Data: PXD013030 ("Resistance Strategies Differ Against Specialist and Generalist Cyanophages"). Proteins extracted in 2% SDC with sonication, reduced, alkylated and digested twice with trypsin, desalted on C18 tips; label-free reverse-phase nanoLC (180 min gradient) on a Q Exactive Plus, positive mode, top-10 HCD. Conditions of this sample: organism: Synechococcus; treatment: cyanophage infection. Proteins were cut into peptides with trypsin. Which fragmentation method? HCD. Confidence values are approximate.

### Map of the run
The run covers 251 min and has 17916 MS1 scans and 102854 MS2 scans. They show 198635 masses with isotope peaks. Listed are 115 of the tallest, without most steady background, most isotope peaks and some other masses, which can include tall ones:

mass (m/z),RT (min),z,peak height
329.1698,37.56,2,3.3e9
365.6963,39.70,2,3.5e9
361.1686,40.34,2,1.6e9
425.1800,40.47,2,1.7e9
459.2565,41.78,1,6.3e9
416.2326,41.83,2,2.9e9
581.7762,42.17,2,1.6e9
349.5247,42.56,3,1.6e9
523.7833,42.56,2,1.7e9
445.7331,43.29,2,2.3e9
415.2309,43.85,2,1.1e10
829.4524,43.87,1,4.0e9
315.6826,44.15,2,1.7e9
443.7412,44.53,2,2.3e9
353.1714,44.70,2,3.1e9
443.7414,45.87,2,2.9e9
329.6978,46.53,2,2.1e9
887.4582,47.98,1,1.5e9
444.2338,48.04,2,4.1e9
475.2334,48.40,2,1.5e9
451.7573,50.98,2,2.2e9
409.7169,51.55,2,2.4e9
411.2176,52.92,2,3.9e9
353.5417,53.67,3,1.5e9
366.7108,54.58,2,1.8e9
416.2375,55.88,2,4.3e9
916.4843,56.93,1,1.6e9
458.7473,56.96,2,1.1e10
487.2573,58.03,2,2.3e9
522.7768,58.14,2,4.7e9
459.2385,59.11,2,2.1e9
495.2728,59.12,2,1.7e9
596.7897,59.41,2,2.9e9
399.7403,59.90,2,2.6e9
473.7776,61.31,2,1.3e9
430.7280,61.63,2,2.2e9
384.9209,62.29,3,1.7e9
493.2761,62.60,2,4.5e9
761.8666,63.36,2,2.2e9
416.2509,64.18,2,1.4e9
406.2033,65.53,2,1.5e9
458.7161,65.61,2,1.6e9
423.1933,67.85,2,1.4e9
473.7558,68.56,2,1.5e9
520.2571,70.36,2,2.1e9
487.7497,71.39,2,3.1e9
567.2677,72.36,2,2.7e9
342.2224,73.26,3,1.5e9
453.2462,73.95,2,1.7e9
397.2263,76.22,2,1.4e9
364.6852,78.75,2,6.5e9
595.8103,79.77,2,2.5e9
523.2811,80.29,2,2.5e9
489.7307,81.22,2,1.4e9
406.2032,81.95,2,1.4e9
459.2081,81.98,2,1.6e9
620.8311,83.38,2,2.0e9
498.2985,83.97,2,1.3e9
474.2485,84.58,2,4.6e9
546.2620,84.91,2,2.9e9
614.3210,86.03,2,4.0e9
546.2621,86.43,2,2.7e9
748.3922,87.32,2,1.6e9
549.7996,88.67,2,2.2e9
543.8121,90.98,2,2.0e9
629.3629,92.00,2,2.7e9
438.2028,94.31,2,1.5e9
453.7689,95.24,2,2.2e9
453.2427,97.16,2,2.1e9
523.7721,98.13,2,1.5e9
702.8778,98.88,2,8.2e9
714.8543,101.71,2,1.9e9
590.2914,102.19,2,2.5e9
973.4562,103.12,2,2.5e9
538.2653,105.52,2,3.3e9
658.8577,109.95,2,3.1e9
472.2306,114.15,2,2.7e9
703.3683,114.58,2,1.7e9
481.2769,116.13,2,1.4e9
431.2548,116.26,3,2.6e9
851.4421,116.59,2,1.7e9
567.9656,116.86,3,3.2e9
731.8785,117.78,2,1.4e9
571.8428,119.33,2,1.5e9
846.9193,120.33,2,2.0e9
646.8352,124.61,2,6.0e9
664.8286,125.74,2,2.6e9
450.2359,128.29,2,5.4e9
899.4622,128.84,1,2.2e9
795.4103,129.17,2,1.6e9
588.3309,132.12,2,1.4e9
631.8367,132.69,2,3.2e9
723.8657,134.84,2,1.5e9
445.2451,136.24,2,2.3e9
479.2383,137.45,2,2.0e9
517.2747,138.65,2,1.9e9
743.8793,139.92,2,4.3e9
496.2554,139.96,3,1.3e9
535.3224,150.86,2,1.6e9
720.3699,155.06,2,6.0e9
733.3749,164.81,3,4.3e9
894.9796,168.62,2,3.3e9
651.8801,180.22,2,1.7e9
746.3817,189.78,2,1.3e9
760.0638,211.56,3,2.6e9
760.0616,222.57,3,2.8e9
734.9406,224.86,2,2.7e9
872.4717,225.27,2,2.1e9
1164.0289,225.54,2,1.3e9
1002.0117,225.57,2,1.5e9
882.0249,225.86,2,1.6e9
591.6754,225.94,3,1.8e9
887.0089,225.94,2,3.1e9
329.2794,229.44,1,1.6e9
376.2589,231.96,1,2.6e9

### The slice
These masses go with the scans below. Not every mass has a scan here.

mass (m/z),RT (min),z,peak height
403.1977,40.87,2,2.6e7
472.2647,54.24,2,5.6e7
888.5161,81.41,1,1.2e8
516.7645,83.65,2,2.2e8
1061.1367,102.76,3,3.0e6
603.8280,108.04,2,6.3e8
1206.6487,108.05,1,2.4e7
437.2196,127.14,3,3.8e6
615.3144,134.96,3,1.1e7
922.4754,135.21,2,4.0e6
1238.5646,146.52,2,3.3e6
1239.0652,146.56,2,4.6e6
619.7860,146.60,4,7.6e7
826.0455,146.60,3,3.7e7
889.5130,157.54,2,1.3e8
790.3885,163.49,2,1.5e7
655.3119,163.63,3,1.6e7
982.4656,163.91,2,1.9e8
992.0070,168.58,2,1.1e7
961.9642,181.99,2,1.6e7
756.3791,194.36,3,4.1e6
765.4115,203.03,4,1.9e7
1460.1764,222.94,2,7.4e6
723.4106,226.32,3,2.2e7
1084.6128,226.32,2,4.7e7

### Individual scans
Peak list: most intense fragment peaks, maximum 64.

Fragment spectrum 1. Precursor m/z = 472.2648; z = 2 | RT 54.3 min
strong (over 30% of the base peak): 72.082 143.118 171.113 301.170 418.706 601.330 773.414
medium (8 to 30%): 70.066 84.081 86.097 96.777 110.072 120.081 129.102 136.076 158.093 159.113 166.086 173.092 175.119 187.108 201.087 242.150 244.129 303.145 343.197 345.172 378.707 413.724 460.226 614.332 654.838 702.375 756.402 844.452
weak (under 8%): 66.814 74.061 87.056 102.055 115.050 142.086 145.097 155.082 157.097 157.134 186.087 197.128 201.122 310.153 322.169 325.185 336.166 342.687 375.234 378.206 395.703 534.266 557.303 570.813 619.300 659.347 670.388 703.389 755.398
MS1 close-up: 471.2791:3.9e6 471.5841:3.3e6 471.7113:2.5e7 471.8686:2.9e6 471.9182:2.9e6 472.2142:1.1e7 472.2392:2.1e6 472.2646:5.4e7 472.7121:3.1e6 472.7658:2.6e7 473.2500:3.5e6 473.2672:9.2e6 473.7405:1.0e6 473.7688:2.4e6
Marked peaks: 70.066 (immonium P) | 72.082 (immonium V) | 74.061 (immonium T) | 102.055 (immonium E) | 143.118 (a2) | 145.097 (int(AT-CO)) | 155.082 (int(AT-H2O)) | 158.093 (y1-NH3) | 171.113 (b2) | 173.092 (int(AT)) | 175.119 (y1) | 201.122 (int(TV)) | 242.150 (b3) | 244.129 (y4-NH3^2+) | 301.170 (y5^2+) | 325.185 (b4-H2O) | 342.687 (y6-H2O^2+) | 343.197 (b4) | 375.234 (y3) | 378.206 (y7-H2O^2+) | 413.724 (y8-H2O^2+) | 601.330 (y5) | 702.375 (y6) | 755.398 (y7-H2O) | 773.414 (y7) | 844.452 (y8)
Match: VAATPETVR (99%)

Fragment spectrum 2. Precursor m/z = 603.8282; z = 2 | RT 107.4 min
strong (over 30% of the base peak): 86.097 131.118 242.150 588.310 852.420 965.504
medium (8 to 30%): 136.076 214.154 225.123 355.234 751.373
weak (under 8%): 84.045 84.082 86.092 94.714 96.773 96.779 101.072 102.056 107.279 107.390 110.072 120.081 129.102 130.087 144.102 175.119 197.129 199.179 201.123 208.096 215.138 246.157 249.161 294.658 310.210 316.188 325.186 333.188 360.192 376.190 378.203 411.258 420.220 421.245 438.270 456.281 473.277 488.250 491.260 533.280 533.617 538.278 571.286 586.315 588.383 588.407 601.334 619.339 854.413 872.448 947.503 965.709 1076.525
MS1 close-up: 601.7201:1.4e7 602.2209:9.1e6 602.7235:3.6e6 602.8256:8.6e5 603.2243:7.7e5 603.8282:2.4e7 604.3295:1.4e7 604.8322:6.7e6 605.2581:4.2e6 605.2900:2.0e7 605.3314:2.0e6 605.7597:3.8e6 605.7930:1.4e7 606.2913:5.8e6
Marked peaks: 84.045 (immonium Q-NH3) | 86.097 (immonium L/I) | 101.072 (immonium Q) | 136.076 (immonium Y) | 175.119 (y1) | 197.129 (int(IT-H2O)) | 214.154 (a2) | 215.138 (int(IT)) | 225.123 (b2-NH3) | 242.150 (b2) | 294.658 (y6^2+) | 333.188 (y3) | 355.234 (b3) | 360.192 (int(ITY-H2O)) | 376.190 (y7^2+) | 378.203 (int(ITY)) | 420.220 (y4) | 438.270 (b4-H2O) | 456.281 (b4) | 491.260 (y5) | 538.278 (y10-H2O^2+) | 571.286 (y6-NH3) | 588.310 (y6) | 601.334 (b5-H2O) | 619.339 (b5) | 751.373 (y7) | 852.420 (y8) | 965.504 (y9)
Match: LQITYPASTGR (99%)

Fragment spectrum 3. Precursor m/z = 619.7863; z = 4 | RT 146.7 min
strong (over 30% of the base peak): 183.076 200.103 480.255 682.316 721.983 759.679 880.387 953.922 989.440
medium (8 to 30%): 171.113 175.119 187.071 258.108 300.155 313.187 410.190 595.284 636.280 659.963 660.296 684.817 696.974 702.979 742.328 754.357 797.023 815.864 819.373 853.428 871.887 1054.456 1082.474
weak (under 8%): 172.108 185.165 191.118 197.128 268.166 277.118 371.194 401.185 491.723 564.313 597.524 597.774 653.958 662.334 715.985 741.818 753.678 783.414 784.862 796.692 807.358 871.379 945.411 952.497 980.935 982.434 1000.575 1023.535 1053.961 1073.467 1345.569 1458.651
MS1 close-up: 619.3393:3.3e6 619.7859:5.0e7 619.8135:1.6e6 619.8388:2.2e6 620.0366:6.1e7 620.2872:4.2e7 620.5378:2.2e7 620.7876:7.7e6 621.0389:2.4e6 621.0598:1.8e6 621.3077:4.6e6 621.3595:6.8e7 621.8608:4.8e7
Marked peaks: 171.113 (int(LG)) | 172.108 (a2) | 175.119 (y1) | 183.076 (b2-NH3) | 187.071 (int(GE)) | 200.103 (b2) | 258.108 (int(GEA)) | 277.118 (int(FE)) | 300.155 (int(LGE)) | 313.187 (b3) | 371.194 (int(LGEA)) | 401.185 (y7-H2O^2+) | 410.190 (y7^2+) | 480.255 (y4) | 491.723 (y8^2+) | 595.284 (y5) | 636.280 (y15^3+) | 659.963 (y16^3+) | 660.296 (y16^3+ iso1) | 682.316 (y6) | 684.817 (y11^2+) | 702.979 (y17^3+) | 721.983 (y18^3+) | 742.328 (y12^2+) | 759.679 (y19^3+) | 807.358 (y13-NH3^2+) | 815.864 (y13^2+) | 819.373 (y7) | 871.379 (y14-H2O^2+) | 880.387 (y14^2+) | 945.411 (y15-NH3^2+) | 953.922 (y15^2+) | 980.935 (y16-NH3^2+) | 982.434 (y8) | 989.440 (y16^2+) | 1053.961 (y17^2+) | 1054.456 (y17^2+ iso1) | 1073.467 (y18-H2O^2+) | 1082.474 (y18^2+)
Match: AQLGEAFEFDRETYHSDGTFR (99%)

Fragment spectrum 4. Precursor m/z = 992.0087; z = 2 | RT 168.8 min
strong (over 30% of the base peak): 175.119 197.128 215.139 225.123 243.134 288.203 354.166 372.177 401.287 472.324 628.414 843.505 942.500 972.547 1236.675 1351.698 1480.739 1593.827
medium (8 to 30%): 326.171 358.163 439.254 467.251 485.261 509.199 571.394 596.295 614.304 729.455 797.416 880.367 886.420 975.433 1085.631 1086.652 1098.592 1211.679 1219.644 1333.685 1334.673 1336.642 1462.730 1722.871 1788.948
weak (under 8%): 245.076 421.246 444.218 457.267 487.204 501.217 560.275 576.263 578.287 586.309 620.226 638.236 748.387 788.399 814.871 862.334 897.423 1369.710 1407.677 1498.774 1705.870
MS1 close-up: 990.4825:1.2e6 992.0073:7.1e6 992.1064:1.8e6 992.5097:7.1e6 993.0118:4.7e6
Marked peaks: 175.119 (y1) | 215.139 (a2) | 225.123 (b2-H2O) | 243.134 (b2) | 245.076 (int(ED)) | 288.203 (y2) | 354.166 (b3-H2O) | 358.163 (int(LED)) | 372.177 (b3) | 401.287 (y3) | 421.246 (y8-H2O^2+) | 457.267 (a4) | 467.251 (b4-H2O) | 485.261 (b4) | 487.204 (int(ELED)) | 586.309 (a5) | 596.295 (b5-H2O) | 614.304 (b5) | 797.416 (y14-H2O^2+) | 1236.675 (y11-H2O) | 1351.698 (y12-H2O) | 1369.710 (y12) | 1480.739 (y13-H2O) | 1593.827 (y14-H2O) | 1722.871 (y15-H2O)
Match: EIELEDH[+15.9949]IENTGVSLIR (35%)

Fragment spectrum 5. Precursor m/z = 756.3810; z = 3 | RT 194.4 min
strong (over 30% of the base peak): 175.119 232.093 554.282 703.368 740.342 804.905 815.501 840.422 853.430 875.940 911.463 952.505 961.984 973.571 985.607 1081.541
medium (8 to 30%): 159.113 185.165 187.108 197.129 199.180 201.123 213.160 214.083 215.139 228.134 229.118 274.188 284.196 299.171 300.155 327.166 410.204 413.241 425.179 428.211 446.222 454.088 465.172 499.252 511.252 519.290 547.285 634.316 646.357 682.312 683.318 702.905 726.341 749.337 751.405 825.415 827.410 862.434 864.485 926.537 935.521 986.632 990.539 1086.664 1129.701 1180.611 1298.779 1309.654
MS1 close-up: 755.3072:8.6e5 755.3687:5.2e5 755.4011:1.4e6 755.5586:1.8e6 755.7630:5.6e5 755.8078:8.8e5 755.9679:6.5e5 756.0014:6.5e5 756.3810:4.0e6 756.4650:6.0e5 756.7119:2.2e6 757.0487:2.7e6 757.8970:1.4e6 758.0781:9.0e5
Marked peaks: 175.119 (y1) | 185.165 (int(VL-CO)) | 197.129 (int(LT-H2O)) | 201.123 (int(SL)) | 213.160 (int(VL)) | 214.083 (b3-H2O) | 215.139 (int(LT)) | 229.118 (int(EV)) | 232.093 (b3) | 300.155 (int(GEL)) | 327.166 (b4-H2O) | 428.211 (b5-H2O) | 446.222 (b5) | 499.252 (b6-H2O) | 554.282 (y6) | 683.318 (y7) | 740.342 (y8) | 804.905 (y16^2+) | 840.422 (y17^2+) | 853.430 (y9) | 875.940 (y18^2+) | 911.463 (y19^2+) | 952.505 (y10) | 961.984 (y20^2+) | 1081.541 (y11) | 1180.611 (y12) | 1309.654 (y13)
Match: SGSLTAAAGELEVEVLGEGGHGAR (99%)

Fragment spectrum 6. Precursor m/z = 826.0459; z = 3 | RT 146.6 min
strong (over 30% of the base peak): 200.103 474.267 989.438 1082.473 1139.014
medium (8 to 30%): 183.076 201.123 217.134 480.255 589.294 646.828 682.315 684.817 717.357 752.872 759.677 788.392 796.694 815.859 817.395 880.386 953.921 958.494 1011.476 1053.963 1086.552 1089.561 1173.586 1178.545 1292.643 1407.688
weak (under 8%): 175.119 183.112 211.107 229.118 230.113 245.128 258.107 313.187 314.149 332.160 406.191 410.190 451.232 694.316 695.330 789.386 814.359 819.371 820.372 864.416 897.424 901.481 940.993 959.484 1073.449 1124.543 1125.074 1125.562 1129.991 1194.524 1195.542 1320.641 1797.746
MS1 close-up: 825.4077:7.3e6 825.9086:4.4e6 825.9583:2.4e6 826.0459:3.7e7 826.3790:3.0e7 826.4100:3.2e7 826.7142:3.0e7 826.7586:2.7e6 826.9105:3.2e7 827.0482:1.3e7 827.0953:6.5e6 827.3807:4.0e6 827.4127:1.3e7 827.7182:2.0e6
Same neutral mass as scan 3, in a different charge state and at about the same time. Recurring here: that scan's y11^2+, y13^2+, y14^2+, y15^2+, y16^2+, y17^2+, y18^2+ and y19^3+.
Marked peaks: 175.119 (y1) | 183.076 (b2-NH3) | 200.103 (b2) | 258.107 (int(GEA)) | 313.187 (b3) | 410.190 (y7^2+) | 480.255 (y4) | 682.315 (y6) | 684.817 (y11^2+) | 717.357 (b7) | 759.677 (y19^3+) | 815.859 (y13^2+) | 819.371 (y7) | 820.372 (precursor-NH3^3+) | 880.386 (y14^2+) | 953.921 (y15^2+) | 989.438 (y16^2+) | 1053.963 (y17^2+) | 1082.473 (y18^2+) | 1139.014 (y19^2+) | 1194.524 (y10-H2O)
Match: AQLGEAFEFDRETYHSDGTFR (99%)
Probable co-eluting peptide: FPSFSQGLAQDPTTR/2 at m/z 826.41, with 245.128 (b2) | 332.160 (b3) | 474.267 (y4) | 589.294 (y5) | 694.316 (b6) | 788.392 (y7) | 958.494 (y9) | 1086.552 (y10) | 1173.586 (y11) | 1178.545 (b11) | 1407.688 (y13)

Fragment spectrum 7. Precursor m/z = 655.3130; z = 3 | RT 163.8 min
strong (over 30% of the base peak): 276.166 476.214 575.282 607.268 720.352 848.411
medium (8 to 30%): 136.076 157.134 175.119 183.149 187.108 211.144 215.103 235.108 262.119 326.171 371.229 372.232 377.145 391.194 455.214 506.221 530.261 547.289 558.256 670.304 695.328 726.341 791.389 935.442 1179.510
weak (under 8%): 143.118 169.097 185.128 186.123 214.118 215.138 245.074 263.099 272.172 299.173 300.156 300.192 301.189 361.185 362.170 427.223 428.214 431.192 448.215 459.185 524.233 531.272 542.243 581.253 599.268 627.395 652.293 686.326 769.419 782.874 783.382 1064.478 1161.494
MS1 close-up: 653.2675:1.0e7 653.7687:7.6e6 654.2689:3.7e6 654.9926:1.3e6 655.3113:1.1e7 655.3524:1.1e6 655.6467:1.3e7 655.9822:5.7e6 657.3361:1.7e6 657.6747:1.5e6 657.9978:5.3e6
Marked peaks: nothing assigned
Match: unknown

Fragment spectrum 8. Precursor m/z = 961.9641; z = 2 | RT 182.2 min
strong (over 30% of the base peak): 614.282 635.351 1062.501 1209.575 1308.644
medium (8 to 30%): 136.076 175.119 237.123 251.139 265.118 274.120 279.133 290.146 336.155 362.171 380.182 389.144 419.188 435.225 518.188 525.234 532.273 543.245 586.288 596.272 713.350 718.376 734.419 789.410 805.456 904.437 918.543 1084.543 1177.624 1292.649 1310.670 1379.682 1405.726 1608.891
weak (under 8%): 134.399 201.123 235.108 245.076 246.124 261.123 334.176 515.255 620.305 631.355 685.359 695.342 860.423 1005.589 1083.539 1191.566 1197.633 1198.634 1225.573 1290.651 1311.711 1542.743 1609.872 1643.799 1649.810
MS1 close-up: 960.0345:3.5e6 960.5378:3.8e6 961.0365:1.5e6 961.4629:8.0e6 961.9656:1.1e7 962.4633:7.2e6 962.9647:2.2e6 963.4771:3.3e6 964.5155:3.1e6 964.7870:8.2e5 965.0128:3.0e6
Marked peaks: nothing assigned
Match: no confident match

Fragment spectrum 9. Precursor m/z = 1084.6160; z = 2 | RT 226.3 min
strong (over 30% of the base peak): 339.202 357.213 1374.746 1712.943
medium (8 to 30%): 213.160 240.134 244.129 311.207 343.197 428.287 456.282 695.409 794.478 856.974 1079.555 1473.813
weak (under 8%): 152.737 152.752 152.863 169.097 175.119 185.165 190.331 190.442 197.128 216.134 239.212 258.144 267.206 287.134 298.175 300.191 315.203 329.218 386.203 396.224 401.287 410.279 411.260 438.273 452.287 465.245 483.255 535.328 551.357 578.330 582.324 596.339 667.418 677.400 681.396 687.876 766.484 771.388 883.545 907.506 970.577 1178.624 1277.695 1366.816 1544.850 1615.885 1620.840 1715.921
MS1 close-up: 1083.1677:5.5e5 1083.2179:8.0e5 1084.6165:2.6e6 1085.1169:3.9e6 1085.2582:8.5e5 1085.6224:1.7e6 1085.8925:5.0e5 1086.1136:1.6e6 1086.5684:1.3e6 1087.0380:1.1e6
Marked peaks: 169.097 (int(PA)) | 175.119 (y1) | 185.165 (a2) | 197.128 (int(VP)) | 213.160 (b2) | 240.134 (int(PAA)) | 244.129 (int(VSG)) | 300.191 (b3) | 329.218 (a4) | 339.202 (b4-H2O) | 343.197 (int(VSGV)) | 357.213 (b4) | 401.287 (y3) | 428.287 (a5) | 438.273 (b5-H2O) | 456.282 (b5) | 535.328 (b6-H2O) | 667.418 (a8) | 677.400 (b8-H2O) | 687.876 (y12^2+) | 695.409 (b8) | 766.484 (a9) | 794.478 (b9) | 856.974 (y16^2+) | 907.506 (y7) | 1079.555 (y9) | 1178.624 (y10) | 1277.695 (y11) | 1374.746 (y12) | 1473.813 (y13) | 1544.850 (y14) | 1615.885 (y15) | 1712.943 (y16)
Match: IVSGVPAAVPVVGDFMVELLR (99%)

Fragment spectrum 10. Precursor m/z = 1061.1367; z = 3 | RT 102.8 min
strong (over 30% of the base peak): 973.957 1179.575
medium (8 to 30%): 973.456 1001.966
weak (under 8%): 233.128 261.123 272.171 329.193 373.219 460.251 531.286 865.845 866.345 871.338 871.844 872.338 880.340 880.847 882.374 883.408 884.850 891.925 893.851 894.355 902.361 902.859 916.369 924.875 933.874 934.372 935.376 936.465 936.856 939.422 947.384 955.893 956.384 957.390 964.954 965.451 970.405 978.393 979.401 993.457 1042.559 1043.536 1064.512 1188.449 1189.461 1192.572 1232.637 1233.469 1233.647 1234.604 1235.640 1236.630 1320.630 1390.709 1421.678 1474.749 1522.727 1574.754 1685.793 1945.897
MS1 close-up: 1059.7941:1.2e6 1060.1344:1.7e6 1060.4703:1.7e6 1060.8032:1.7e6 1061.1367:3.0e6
Marked peaks: nothing assigned
Match: no confident match

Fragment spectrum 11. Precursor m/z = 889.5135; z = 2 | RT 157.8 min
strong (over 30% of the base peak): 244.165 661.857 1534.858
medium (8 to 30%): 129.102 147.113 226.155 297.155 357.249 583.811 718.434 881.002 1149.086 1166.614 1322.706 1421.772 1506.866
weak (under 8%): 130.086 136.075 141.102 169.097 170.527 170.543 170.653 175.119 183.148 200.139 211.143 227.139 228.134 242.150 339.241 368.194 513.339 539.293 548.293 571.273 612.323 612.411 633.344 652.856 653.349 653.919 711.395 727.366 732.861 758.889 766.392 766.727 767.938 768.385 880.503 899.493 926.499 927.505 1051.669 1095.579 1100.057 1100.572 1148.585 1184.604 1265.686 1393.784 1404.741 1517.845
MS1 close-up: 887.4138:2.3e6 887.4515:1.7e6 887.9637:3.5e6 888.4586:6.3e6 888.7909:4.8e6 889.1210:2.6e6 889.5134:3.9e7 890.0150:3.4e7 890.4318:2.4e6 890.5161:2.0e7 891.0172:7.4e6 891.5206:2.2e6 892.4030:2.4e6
Marked peaks: nothing assigned
Match: no reliable match

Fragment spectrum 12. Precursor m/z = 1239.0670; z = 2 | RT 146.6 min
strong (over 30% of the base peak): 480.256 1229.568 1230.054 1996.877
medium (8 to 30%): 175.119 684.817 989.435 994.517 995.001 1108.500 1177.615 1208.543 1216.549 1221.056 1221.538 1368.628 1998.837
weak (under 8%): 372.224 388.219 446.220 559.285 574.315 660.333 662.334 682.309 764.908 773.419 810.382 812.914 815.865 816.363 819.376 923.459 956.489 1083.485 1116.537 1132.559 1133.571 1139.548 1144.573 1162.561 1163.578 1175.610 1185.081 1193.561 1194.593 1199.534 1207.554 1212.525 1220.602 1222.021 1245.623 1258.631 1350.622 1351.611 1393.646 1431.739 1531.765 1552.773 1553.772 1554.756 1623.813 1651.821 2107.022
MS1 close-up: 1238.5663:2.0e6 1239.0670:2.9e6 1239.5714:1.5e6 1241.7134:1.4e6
Marked peaks: 175.119 (y1) | 480.256 (y4) | 682.309 (y6) | 684.817 (y11^2+) | 815.865 (y13^2+) | 816.363 (y13^2+ iso1) | 819.376 (y7) | 989.435 (y16^2+) | 1083.485 (y9) | 1108.500 (b10) | 1212.525 (y10) | 1229.568 (precursor-H2O^2+) | 1230.054 (precursor-NH3^2+) | 1350.622 (y11-H2O) | 1351.611 (y11-NH3) | 1368.628 (y11) | 1393.646 (b12) | 1996.877 (b17)
Match: AQLGEAFEFDRETYHSDGTFR selected as M+1 (90%)

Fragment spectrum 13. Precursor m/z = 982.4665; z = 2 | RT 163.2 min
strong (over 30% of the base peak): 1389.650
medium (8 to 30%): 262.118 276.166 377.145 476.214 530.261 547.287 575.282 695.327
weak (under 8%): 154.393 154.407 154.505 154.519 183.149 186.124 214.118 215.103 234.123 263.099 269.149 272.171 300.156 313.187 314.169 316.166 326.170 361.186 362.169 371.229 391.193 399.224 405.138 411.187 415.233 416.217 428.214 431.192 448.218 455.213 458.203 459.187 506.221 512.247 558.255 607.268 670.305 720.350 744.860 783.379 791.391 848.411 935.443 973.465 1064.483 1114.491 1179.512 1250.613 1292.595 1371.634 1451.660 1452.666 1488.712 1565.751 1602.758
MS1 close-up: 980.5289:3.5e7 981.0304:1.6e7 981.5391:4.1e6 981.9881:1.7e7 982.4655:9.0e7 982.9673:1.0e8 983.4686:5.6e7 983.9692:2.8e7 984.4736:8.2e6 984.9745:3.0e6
Marked peaks: nothing assigned
Match: unassigned

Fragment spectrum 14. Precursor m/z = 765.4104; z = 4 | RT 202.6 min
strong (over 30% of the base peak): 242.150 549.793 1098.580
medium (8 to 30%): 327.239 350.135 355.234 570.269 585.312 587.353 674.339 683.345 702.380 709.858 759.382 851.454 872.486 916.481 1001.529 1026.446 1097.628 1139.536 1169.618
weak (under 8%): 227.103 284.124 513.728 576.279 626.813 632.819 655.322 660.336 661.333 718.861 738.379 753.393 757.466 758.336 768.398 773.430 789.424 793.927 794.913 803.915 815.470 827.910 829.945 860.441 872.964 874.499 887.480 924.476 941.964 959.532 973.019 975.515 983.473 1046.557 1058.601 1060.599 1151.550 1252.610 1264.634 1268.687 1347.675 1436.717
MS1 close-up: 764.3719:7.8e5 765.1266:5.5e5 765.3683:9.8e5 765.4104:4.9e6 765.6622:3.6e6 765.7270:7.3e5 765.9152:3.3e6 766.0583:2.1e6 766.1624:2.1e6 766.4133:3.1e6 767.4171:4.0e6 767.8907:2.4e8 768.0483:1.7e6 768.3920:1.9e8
Marked peaks: 227.103 (int(PE)) | 242.150 (b3) | 284.124 (int(PEG)) | 327.239 (a4) | 355.234 (b4) | 549.793 (y10^2+) | 585.312 (y11^2+) | 587.353 (y5) | 660.336 (b14-H2O^2+) | 702.380 (y6) | 753.393 (b16^2+) | 815.470 (y7) | 851.454 (b18-H2O^2+) | 872.486 (y8) | 1001.529 (y9) | 1098.580 (y10) | 1169.618 (y11) | 1268.687 (y12)
Match: AIGLPLYAAEGHGSPAITAVAPEGIDAE[+14.0157]ALR[+14.0157] (25%); AIGLPLYAAEGHGSPAITAVAPEGID[+14.0157]AE[+14.0157]ALR (15%)
Same sequence; the site is what is uncertain.

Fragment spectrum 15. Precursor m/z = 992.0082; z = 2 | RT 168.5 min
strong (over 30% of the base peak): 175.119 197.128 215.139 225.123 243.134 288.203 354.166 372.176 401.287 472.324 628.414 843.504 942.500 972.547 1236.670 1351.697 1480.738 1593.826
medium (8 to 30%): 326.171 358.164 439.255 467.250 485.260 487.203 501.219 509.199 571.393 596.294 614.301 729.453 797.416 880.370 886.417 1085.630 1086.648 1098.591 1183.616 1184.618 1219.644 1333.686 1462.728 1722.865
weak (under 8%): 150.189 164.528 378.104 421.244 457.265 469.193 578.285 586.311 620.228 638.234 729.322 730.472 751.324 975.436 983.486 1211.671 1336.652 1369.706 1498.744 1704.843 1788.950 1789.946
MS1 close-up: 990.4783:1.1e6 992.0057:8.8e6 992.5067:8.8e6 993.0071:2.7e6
Marked peaks: 175.119 (y1) | 215.139 (a2) | 225.123 (b2-H2O) | 243.134 (b2) | 288.203 (y2) | 354.166 (b3-H2O) | 358.164 (int(LED)) | 372.176 (b3) | 401.287 (y3) | 421.244 (y8-H2O^2+) | 457.265 (a4) | 467.250 (b4-H2O) | 485.260 (b4) | 487.203 (int(ELED)) | 586.311 (a5) | 596.294 (b5-H2O) | 614.301 (b5) | 797.416 (y14-H2O^2+) | 983.486 (precursor-NH3^2+) | 1236.670 (y11-H2O) | 1351.697 (y12-H2O) | 1369.706 (y12) | 1480.738 (y13-H2O) | 1498.744 (y13) | 1593.826 (y14-H2O) | 1722.865 (y15-H2O)
Match: EIELEDH[+15.9949]IENTGVSLIR (65%)

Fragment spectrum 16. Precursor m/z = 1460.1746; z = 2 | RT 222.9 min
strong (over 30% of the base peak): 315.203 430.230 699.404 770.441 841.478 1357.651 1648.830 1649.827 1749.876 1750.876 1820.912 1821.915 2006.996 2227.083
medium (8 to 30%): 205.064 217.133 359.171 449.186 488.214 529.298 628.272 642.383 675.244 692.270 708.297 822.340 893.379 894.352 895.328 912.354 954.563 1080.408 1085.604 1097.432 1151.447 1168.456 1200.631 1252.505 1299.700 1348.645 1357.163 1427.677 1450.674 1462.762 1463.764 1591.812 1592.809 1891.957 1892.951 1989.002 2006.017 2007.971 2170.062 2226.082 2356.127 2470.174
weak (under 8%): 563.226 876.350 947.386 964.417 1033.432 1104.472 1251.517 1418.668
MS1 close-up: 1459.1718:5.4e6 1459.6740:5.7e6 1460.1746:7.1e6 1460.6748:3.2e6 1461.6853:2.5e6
Marked peaks: 315.203 (y3) | 430.230 (y4) | 529.298 (y5) | 642.383 (y6) | 699.404 (y7) | 770.441 (y8) | 841.478 (y9) | 954.563 (y10) | 1251.517 (b12-NH3) | 1427.677 (precursor-CH4SO^2+) | 1450.674 (precursor-H2O^2+)
Match: AKSFNEGYNAAN[+0.9840]GDYVDM[+15.9949]LAAGIVDPAK selected as M+1 (45%); AKSFN[+0.9840]EGYNAANGDYVDM[+15.9949]LAAGIVDPAK selected as M+1 (20%); AKSFNEGYN[+0.9840]AANGDYVDM[+15.9949]LAAGIVDPAK selected as M+1 (20%)

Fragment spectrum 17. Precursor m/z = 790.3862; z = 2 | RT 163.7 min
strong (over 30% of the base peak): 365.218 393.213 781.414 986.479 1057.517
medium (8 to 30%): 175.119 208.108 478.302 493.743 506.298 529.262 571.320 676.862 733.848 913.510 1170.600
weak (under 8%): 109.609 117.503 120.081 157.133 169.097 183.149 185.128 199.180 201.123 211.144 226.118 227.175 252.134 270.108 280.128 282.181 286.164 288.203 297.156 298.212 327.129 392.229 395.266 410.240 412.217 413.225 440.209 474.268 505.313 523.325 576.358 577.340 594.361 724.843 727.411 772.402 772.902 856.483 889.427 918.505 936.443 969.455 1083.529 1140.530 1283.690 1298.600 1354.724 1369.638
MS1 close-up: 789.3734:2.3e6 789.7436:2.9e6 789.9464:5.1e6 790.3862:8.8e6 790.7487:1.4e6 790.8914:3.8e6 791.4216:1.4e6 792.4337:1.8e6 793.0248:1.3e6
Marked peaks: 120.081 (immonium F) | 175.119 (y1) | 183.149 (a2) | 211.144 (b2) | 282.181 (b3) | 288.203 (y2) | 440.209 (y7^2+) | 529.262 (y4-NH3) | 724.843 (y14-H2O^2+) | 733.848 (y14^2+) | 936.443 (y8) | 1140.530 (y10) | 1298.600 (y12) | 1369.638 (y13)
Match: IPAGTGFGGFEEELR (85%)

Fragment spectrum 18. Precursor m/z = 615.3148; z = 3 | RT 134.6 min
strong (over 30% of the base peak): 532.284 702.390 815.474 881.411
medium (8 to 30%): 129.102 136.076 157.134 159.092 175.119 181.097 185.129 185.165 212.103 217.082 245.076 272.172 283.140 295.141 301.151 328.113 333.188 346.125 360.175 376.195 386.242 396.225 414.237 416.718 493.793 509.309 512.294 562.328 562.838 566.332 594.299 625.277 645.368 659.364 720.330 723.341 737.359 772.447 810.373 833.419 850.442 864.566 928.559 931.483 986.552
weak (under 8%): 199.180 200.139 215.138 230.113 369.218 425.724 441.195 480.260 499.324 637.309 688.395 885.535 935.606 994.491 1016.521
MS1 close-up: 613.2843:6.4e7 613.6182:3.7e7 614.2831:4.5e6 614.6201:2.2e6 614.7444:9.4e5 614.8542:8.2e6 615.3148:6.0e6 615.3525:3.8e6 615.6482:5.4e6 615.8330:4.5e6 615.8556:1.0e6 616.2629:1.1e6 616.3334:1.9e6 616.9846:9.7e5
Marked peaks: 175.119 (y1) | 333.188 (y3) | 360.175 (b6-H2O^2+) | 416.718 (b7-H2O^2+) | 425.724 (b7^2+) | 480.260 (y4) | 594.299 (y5) | 720.330 (b6-NH3) | 723.341 (y6) | 737.359 (b6) | 810.373 (y7) | 833.419 (b7-NH3) | 850.442 (b7) | 881.411 (y8) | 994.491 (y9)
Match: QQTHLELIASENFASR (98%)

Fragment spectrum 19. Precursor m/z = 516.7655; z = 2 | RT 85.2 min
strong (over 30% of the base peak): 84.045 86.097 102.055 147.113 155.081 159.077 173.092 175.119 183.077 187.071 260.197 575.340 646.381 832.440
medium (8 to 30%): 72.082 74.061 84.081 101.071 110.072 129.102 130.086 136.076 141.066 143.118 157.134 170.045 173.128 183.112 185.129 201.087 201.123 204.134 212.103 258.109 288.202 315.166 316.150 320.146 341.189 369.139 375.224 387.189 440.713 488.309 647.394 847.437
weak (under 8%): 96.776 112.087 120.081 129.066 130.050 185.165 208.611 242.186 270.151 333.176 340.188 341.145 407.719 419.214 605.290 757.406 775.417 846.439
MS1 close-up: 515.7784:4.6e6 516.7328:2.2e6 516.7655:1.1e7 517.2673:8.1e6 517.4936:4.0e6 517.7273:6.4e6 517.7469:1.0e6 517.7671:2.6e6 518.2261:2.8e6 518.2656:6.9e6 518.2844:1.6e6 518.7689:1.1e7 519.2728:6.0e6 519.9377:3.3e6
Marked peaks: nothing assigned
Match: unassigned

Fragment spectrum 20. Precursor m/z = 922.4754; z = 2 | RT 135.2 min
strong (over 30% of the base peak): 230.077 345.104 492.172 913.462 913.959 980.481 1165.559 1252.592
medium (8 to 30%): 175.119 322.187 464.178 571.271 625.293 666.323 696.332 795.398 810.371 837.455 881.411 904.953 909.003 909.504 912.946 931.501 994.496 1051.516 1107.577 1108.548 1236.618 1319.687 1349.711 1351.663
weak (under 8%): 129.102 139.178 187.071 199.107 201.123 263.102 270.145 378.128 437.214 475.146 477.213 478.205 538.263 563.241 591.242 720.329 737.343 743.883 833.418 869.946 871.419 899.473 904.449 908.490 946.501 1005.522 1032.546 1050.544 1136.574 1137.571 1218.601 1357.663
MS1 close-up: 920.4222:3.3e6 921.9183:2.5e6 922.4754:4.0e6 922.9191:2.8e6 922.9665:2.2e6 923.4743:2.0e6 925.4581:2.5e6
Same neutral mass as scan 18, in a different charge state. Recurring here: scan 18's y1, y7, y8 and y9.
Marked peaks: 175.119 (y1) | 477.213 (b4-H2O) | 478.205 (b4-NH3) | 720.329 (b6-NH3) | 743.883 (y13^2+) | 810.371 (y7) | 833.418 (b7-NH3) | 881.411 (y8) | 913.462 (precursor-H2O^2+) | 913.959 (precursor-NH3^2+) | 946.501 (b8-NH3) | 994.496 (y9) | 1107.577 (y10) | 1218.601 (y11-H2O) | 1236.618 (y11) | 1349.711 (y12)
Match: QQTHLELIASENFASR (90%)

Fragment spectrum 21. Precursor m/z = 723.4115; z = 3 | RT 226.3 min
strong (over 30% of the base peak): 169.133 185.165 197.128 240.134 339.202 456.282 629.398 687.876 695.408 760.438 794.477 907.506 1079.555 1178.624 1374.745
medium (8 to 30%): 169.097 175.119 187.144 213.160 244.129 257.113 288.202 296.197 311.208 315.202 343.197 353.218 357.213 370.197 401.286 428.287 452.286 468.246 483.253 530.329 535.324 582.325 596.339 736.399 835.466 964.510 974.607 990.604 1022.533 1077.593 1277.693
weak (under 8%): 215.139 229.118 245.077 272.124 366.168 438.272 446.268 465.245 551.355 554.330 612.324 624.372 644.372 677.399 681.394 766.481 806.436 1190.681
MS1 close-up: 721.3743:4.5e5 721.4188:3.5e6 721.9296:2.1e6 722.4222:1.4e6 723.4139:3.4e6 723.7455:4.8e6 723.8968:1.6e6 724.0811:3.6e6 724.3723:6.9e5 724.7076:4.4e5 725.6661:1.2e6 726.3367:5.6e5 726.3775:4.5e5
The same neutral mass as scan 9, at another charge and at about the same time. The peaks in common include that scan's y1, y3, y7, y9, y10, y11, y12 and y12^2+.
Marked peaks: 169.097 (int(PA)) | 169.133 (int(VP-CO)) | 175.119 (y1) | 185.165 (a2) | 197.128 (int(VP)) | 213.160 (b2) | 229.118 (int(VE)) | 240.134 (int(PAA)) | 244.129 (int(VSG)) | 272.124 (int(VGD)) | 288.202 (y2) | 296.197 (int(VPV)) | 315.202 (y5^2+) | 339.202 (b4-H2O) | 343.197 (int(VSGV)) | 353.218 (int(PVVG)) | 357.213 (b4) | 401.286 (y3) | 428.287 (a5) | 438.272 (b5-H2O) | 456.282 (b5) | 468.246 (int(PVVGD)) | 530.329 (y4) | 535.324 (b6-H2O) | 624.372 (b7) | 629.398 (y5) | 677.399 (b8-H2O) | 687.876 (y12^2+) | 695.408 (b8) | 760.438 (y6) | 766.481 (a9) | 794.477 (b9) | 907.506 (y7) | 990.604 (b11) | 1022.533 (y8) | 1079.555 (y9) | 1178.624 (y10) | 1277.693 (y11) | 1374.745 (y12)
Match: IVSGVPAAVPVVGDFMVELLR (99%)

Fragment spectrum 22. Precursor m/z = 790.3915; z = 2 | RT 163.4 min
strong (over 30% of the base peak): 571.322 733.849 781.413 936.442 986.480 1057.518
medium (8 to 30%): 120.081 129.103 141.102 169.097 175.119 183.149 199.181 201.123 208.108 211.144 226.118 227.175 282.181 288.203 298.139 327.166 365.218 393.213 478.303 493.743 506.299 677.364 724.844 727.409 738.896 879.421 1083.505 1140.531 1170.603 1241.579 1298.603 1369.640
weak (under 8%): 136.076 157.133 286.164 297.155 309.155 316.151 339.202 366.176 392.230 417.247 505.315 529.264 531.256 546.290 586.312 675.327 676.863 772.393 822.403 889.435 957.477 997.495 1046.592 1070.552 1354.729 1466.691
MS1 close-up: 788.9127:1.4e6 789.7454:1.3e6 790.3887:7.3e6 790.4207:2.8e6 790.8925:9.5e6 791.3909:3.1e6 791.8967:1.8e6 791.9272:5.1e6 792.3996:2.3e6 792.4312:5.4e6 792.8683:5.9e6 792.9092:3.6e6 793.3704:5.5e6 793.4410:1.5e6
The same precursor as scan 17 and at about the same time. Shared peaks include that scan's b3, y1, y2, y8, y10, y12, y13 and y14^2+.
Marked peaks: 120.081 (immonium F) | 141.102 (int(PA-CO)) | 169.097 (int(PA)) | 175.119 (y1) | 183.149 (a2) | 211.144 (b2) | 226.118 (int(PAG)) | 282.181 (b3) | 288.203 (y2) | 327.166 (int(PAGT)) | 339.202 (b4) | 417.247 (y3) | 529.264 (y4-NH3) | 531.256 (int(PAGTGF)) | 546.290 (y4) | 675.327 (y5) | 724.844 (y14-H2O^2+) | 733.849 (y14^2+) | 822.403 (y6) | 879.421 (y7) | 936.442 (y8) | 1083.505 (y9) | 1140.531 (y10) | 1241.579 (y11) | 1298.603 (y12) | 1369.640 (y13) | 1466.691 (y14)
Match: IPAGTGFGGFEEELR (99%)

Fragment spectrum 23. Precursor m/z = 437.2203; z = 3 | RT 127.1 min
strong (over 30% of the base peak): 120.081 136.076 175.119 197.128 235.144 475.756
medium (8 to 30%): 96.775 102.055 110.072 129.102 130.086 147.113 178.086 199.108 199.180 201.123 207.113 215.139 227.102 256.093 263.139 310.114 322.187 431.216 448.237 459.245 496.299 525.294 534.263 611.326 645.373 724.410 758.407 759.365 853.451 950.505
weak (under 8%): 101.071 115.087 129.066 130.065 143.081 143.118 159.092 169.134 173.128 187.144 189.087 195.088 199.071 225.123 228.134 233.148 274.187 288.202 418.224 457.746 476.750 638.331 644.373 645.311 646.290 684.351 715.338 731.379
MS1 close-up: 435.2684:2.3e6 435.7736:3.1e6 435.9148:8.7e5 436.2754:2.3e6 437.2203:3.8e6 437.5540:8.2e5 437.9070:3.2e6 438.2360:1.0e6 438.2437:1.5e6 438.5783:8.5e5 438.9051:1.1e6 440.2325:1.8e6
Marked peaks: 102.055 (a1) | 110.072 (immonium H) | 120.081 (immonium F) | 159.092 (immonium W) | 175.119 (y1) | 215.139 (a2) | 225.123 (b2-H2O) | 310.114 (int(DGH)) | 322.187 (y2) | 431.216 (precursor-H2O^3+) | 448.237 (y6^2+) | 459.245 (y3) | 476.750 (y7^2+) | 534.263 (y8^2+) | 758.407 (y5)
Match: ELDGHLWHFR (98%)

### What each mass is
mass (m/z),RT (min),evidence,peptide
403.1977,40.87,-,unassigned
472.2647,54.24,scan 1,VAATPETVR
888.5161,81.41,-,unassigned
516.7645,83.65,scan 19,unassigned
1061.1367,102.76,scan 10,unassigned
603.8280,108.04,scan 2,LQITYPASTGR
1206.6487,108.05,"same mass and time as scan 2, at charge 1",LQITYPASTGR
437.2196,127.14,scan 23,ELDGHLWHFR
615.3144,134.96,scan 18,QQTHLELIASENFASR
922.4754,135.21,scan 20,QQTHLELIASENFASR
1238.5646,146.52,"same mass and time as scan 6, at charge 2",AQLGEAFEFDRETYHSDGTFR
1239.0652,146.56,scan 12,AQLGEAFEFDRETYHSDGTFR selected as M+1
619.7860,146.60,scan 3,AQLGEAFEFDRETYHSDGTFR
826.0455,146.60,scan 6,AQLGEAFEFDRETYHSDGTFR
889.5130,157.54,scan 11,unassigned
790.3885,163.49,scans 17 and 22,IPAGTGFGGFEEELR
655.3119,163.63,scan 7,unassigned
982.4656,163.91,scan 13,unassigned
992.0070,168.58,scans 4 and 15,EIELEDH[+15.9949]IENTGVSLIR (uncertain)
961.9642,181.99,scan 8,unassigned
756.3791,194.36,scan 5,SGSLTAAAGELEVEVLGEGGHGAR
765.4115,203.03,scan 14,AIGLPLYAAEGHGSPAITAVAPEGIDAE[+14.0157]ALR[+14.0157] (only a guess)
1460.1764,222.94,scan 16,AKSFNEGYNAAN[+0.9840]GDYVDM[+15.9949]LAAGIVDPAK selected as M+1 (uncertain)
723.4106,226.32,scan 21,IVSGVPAAVPVVGDFMVELLR
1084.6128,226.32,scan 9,IVSGVPAAVPVVGDFMVELLR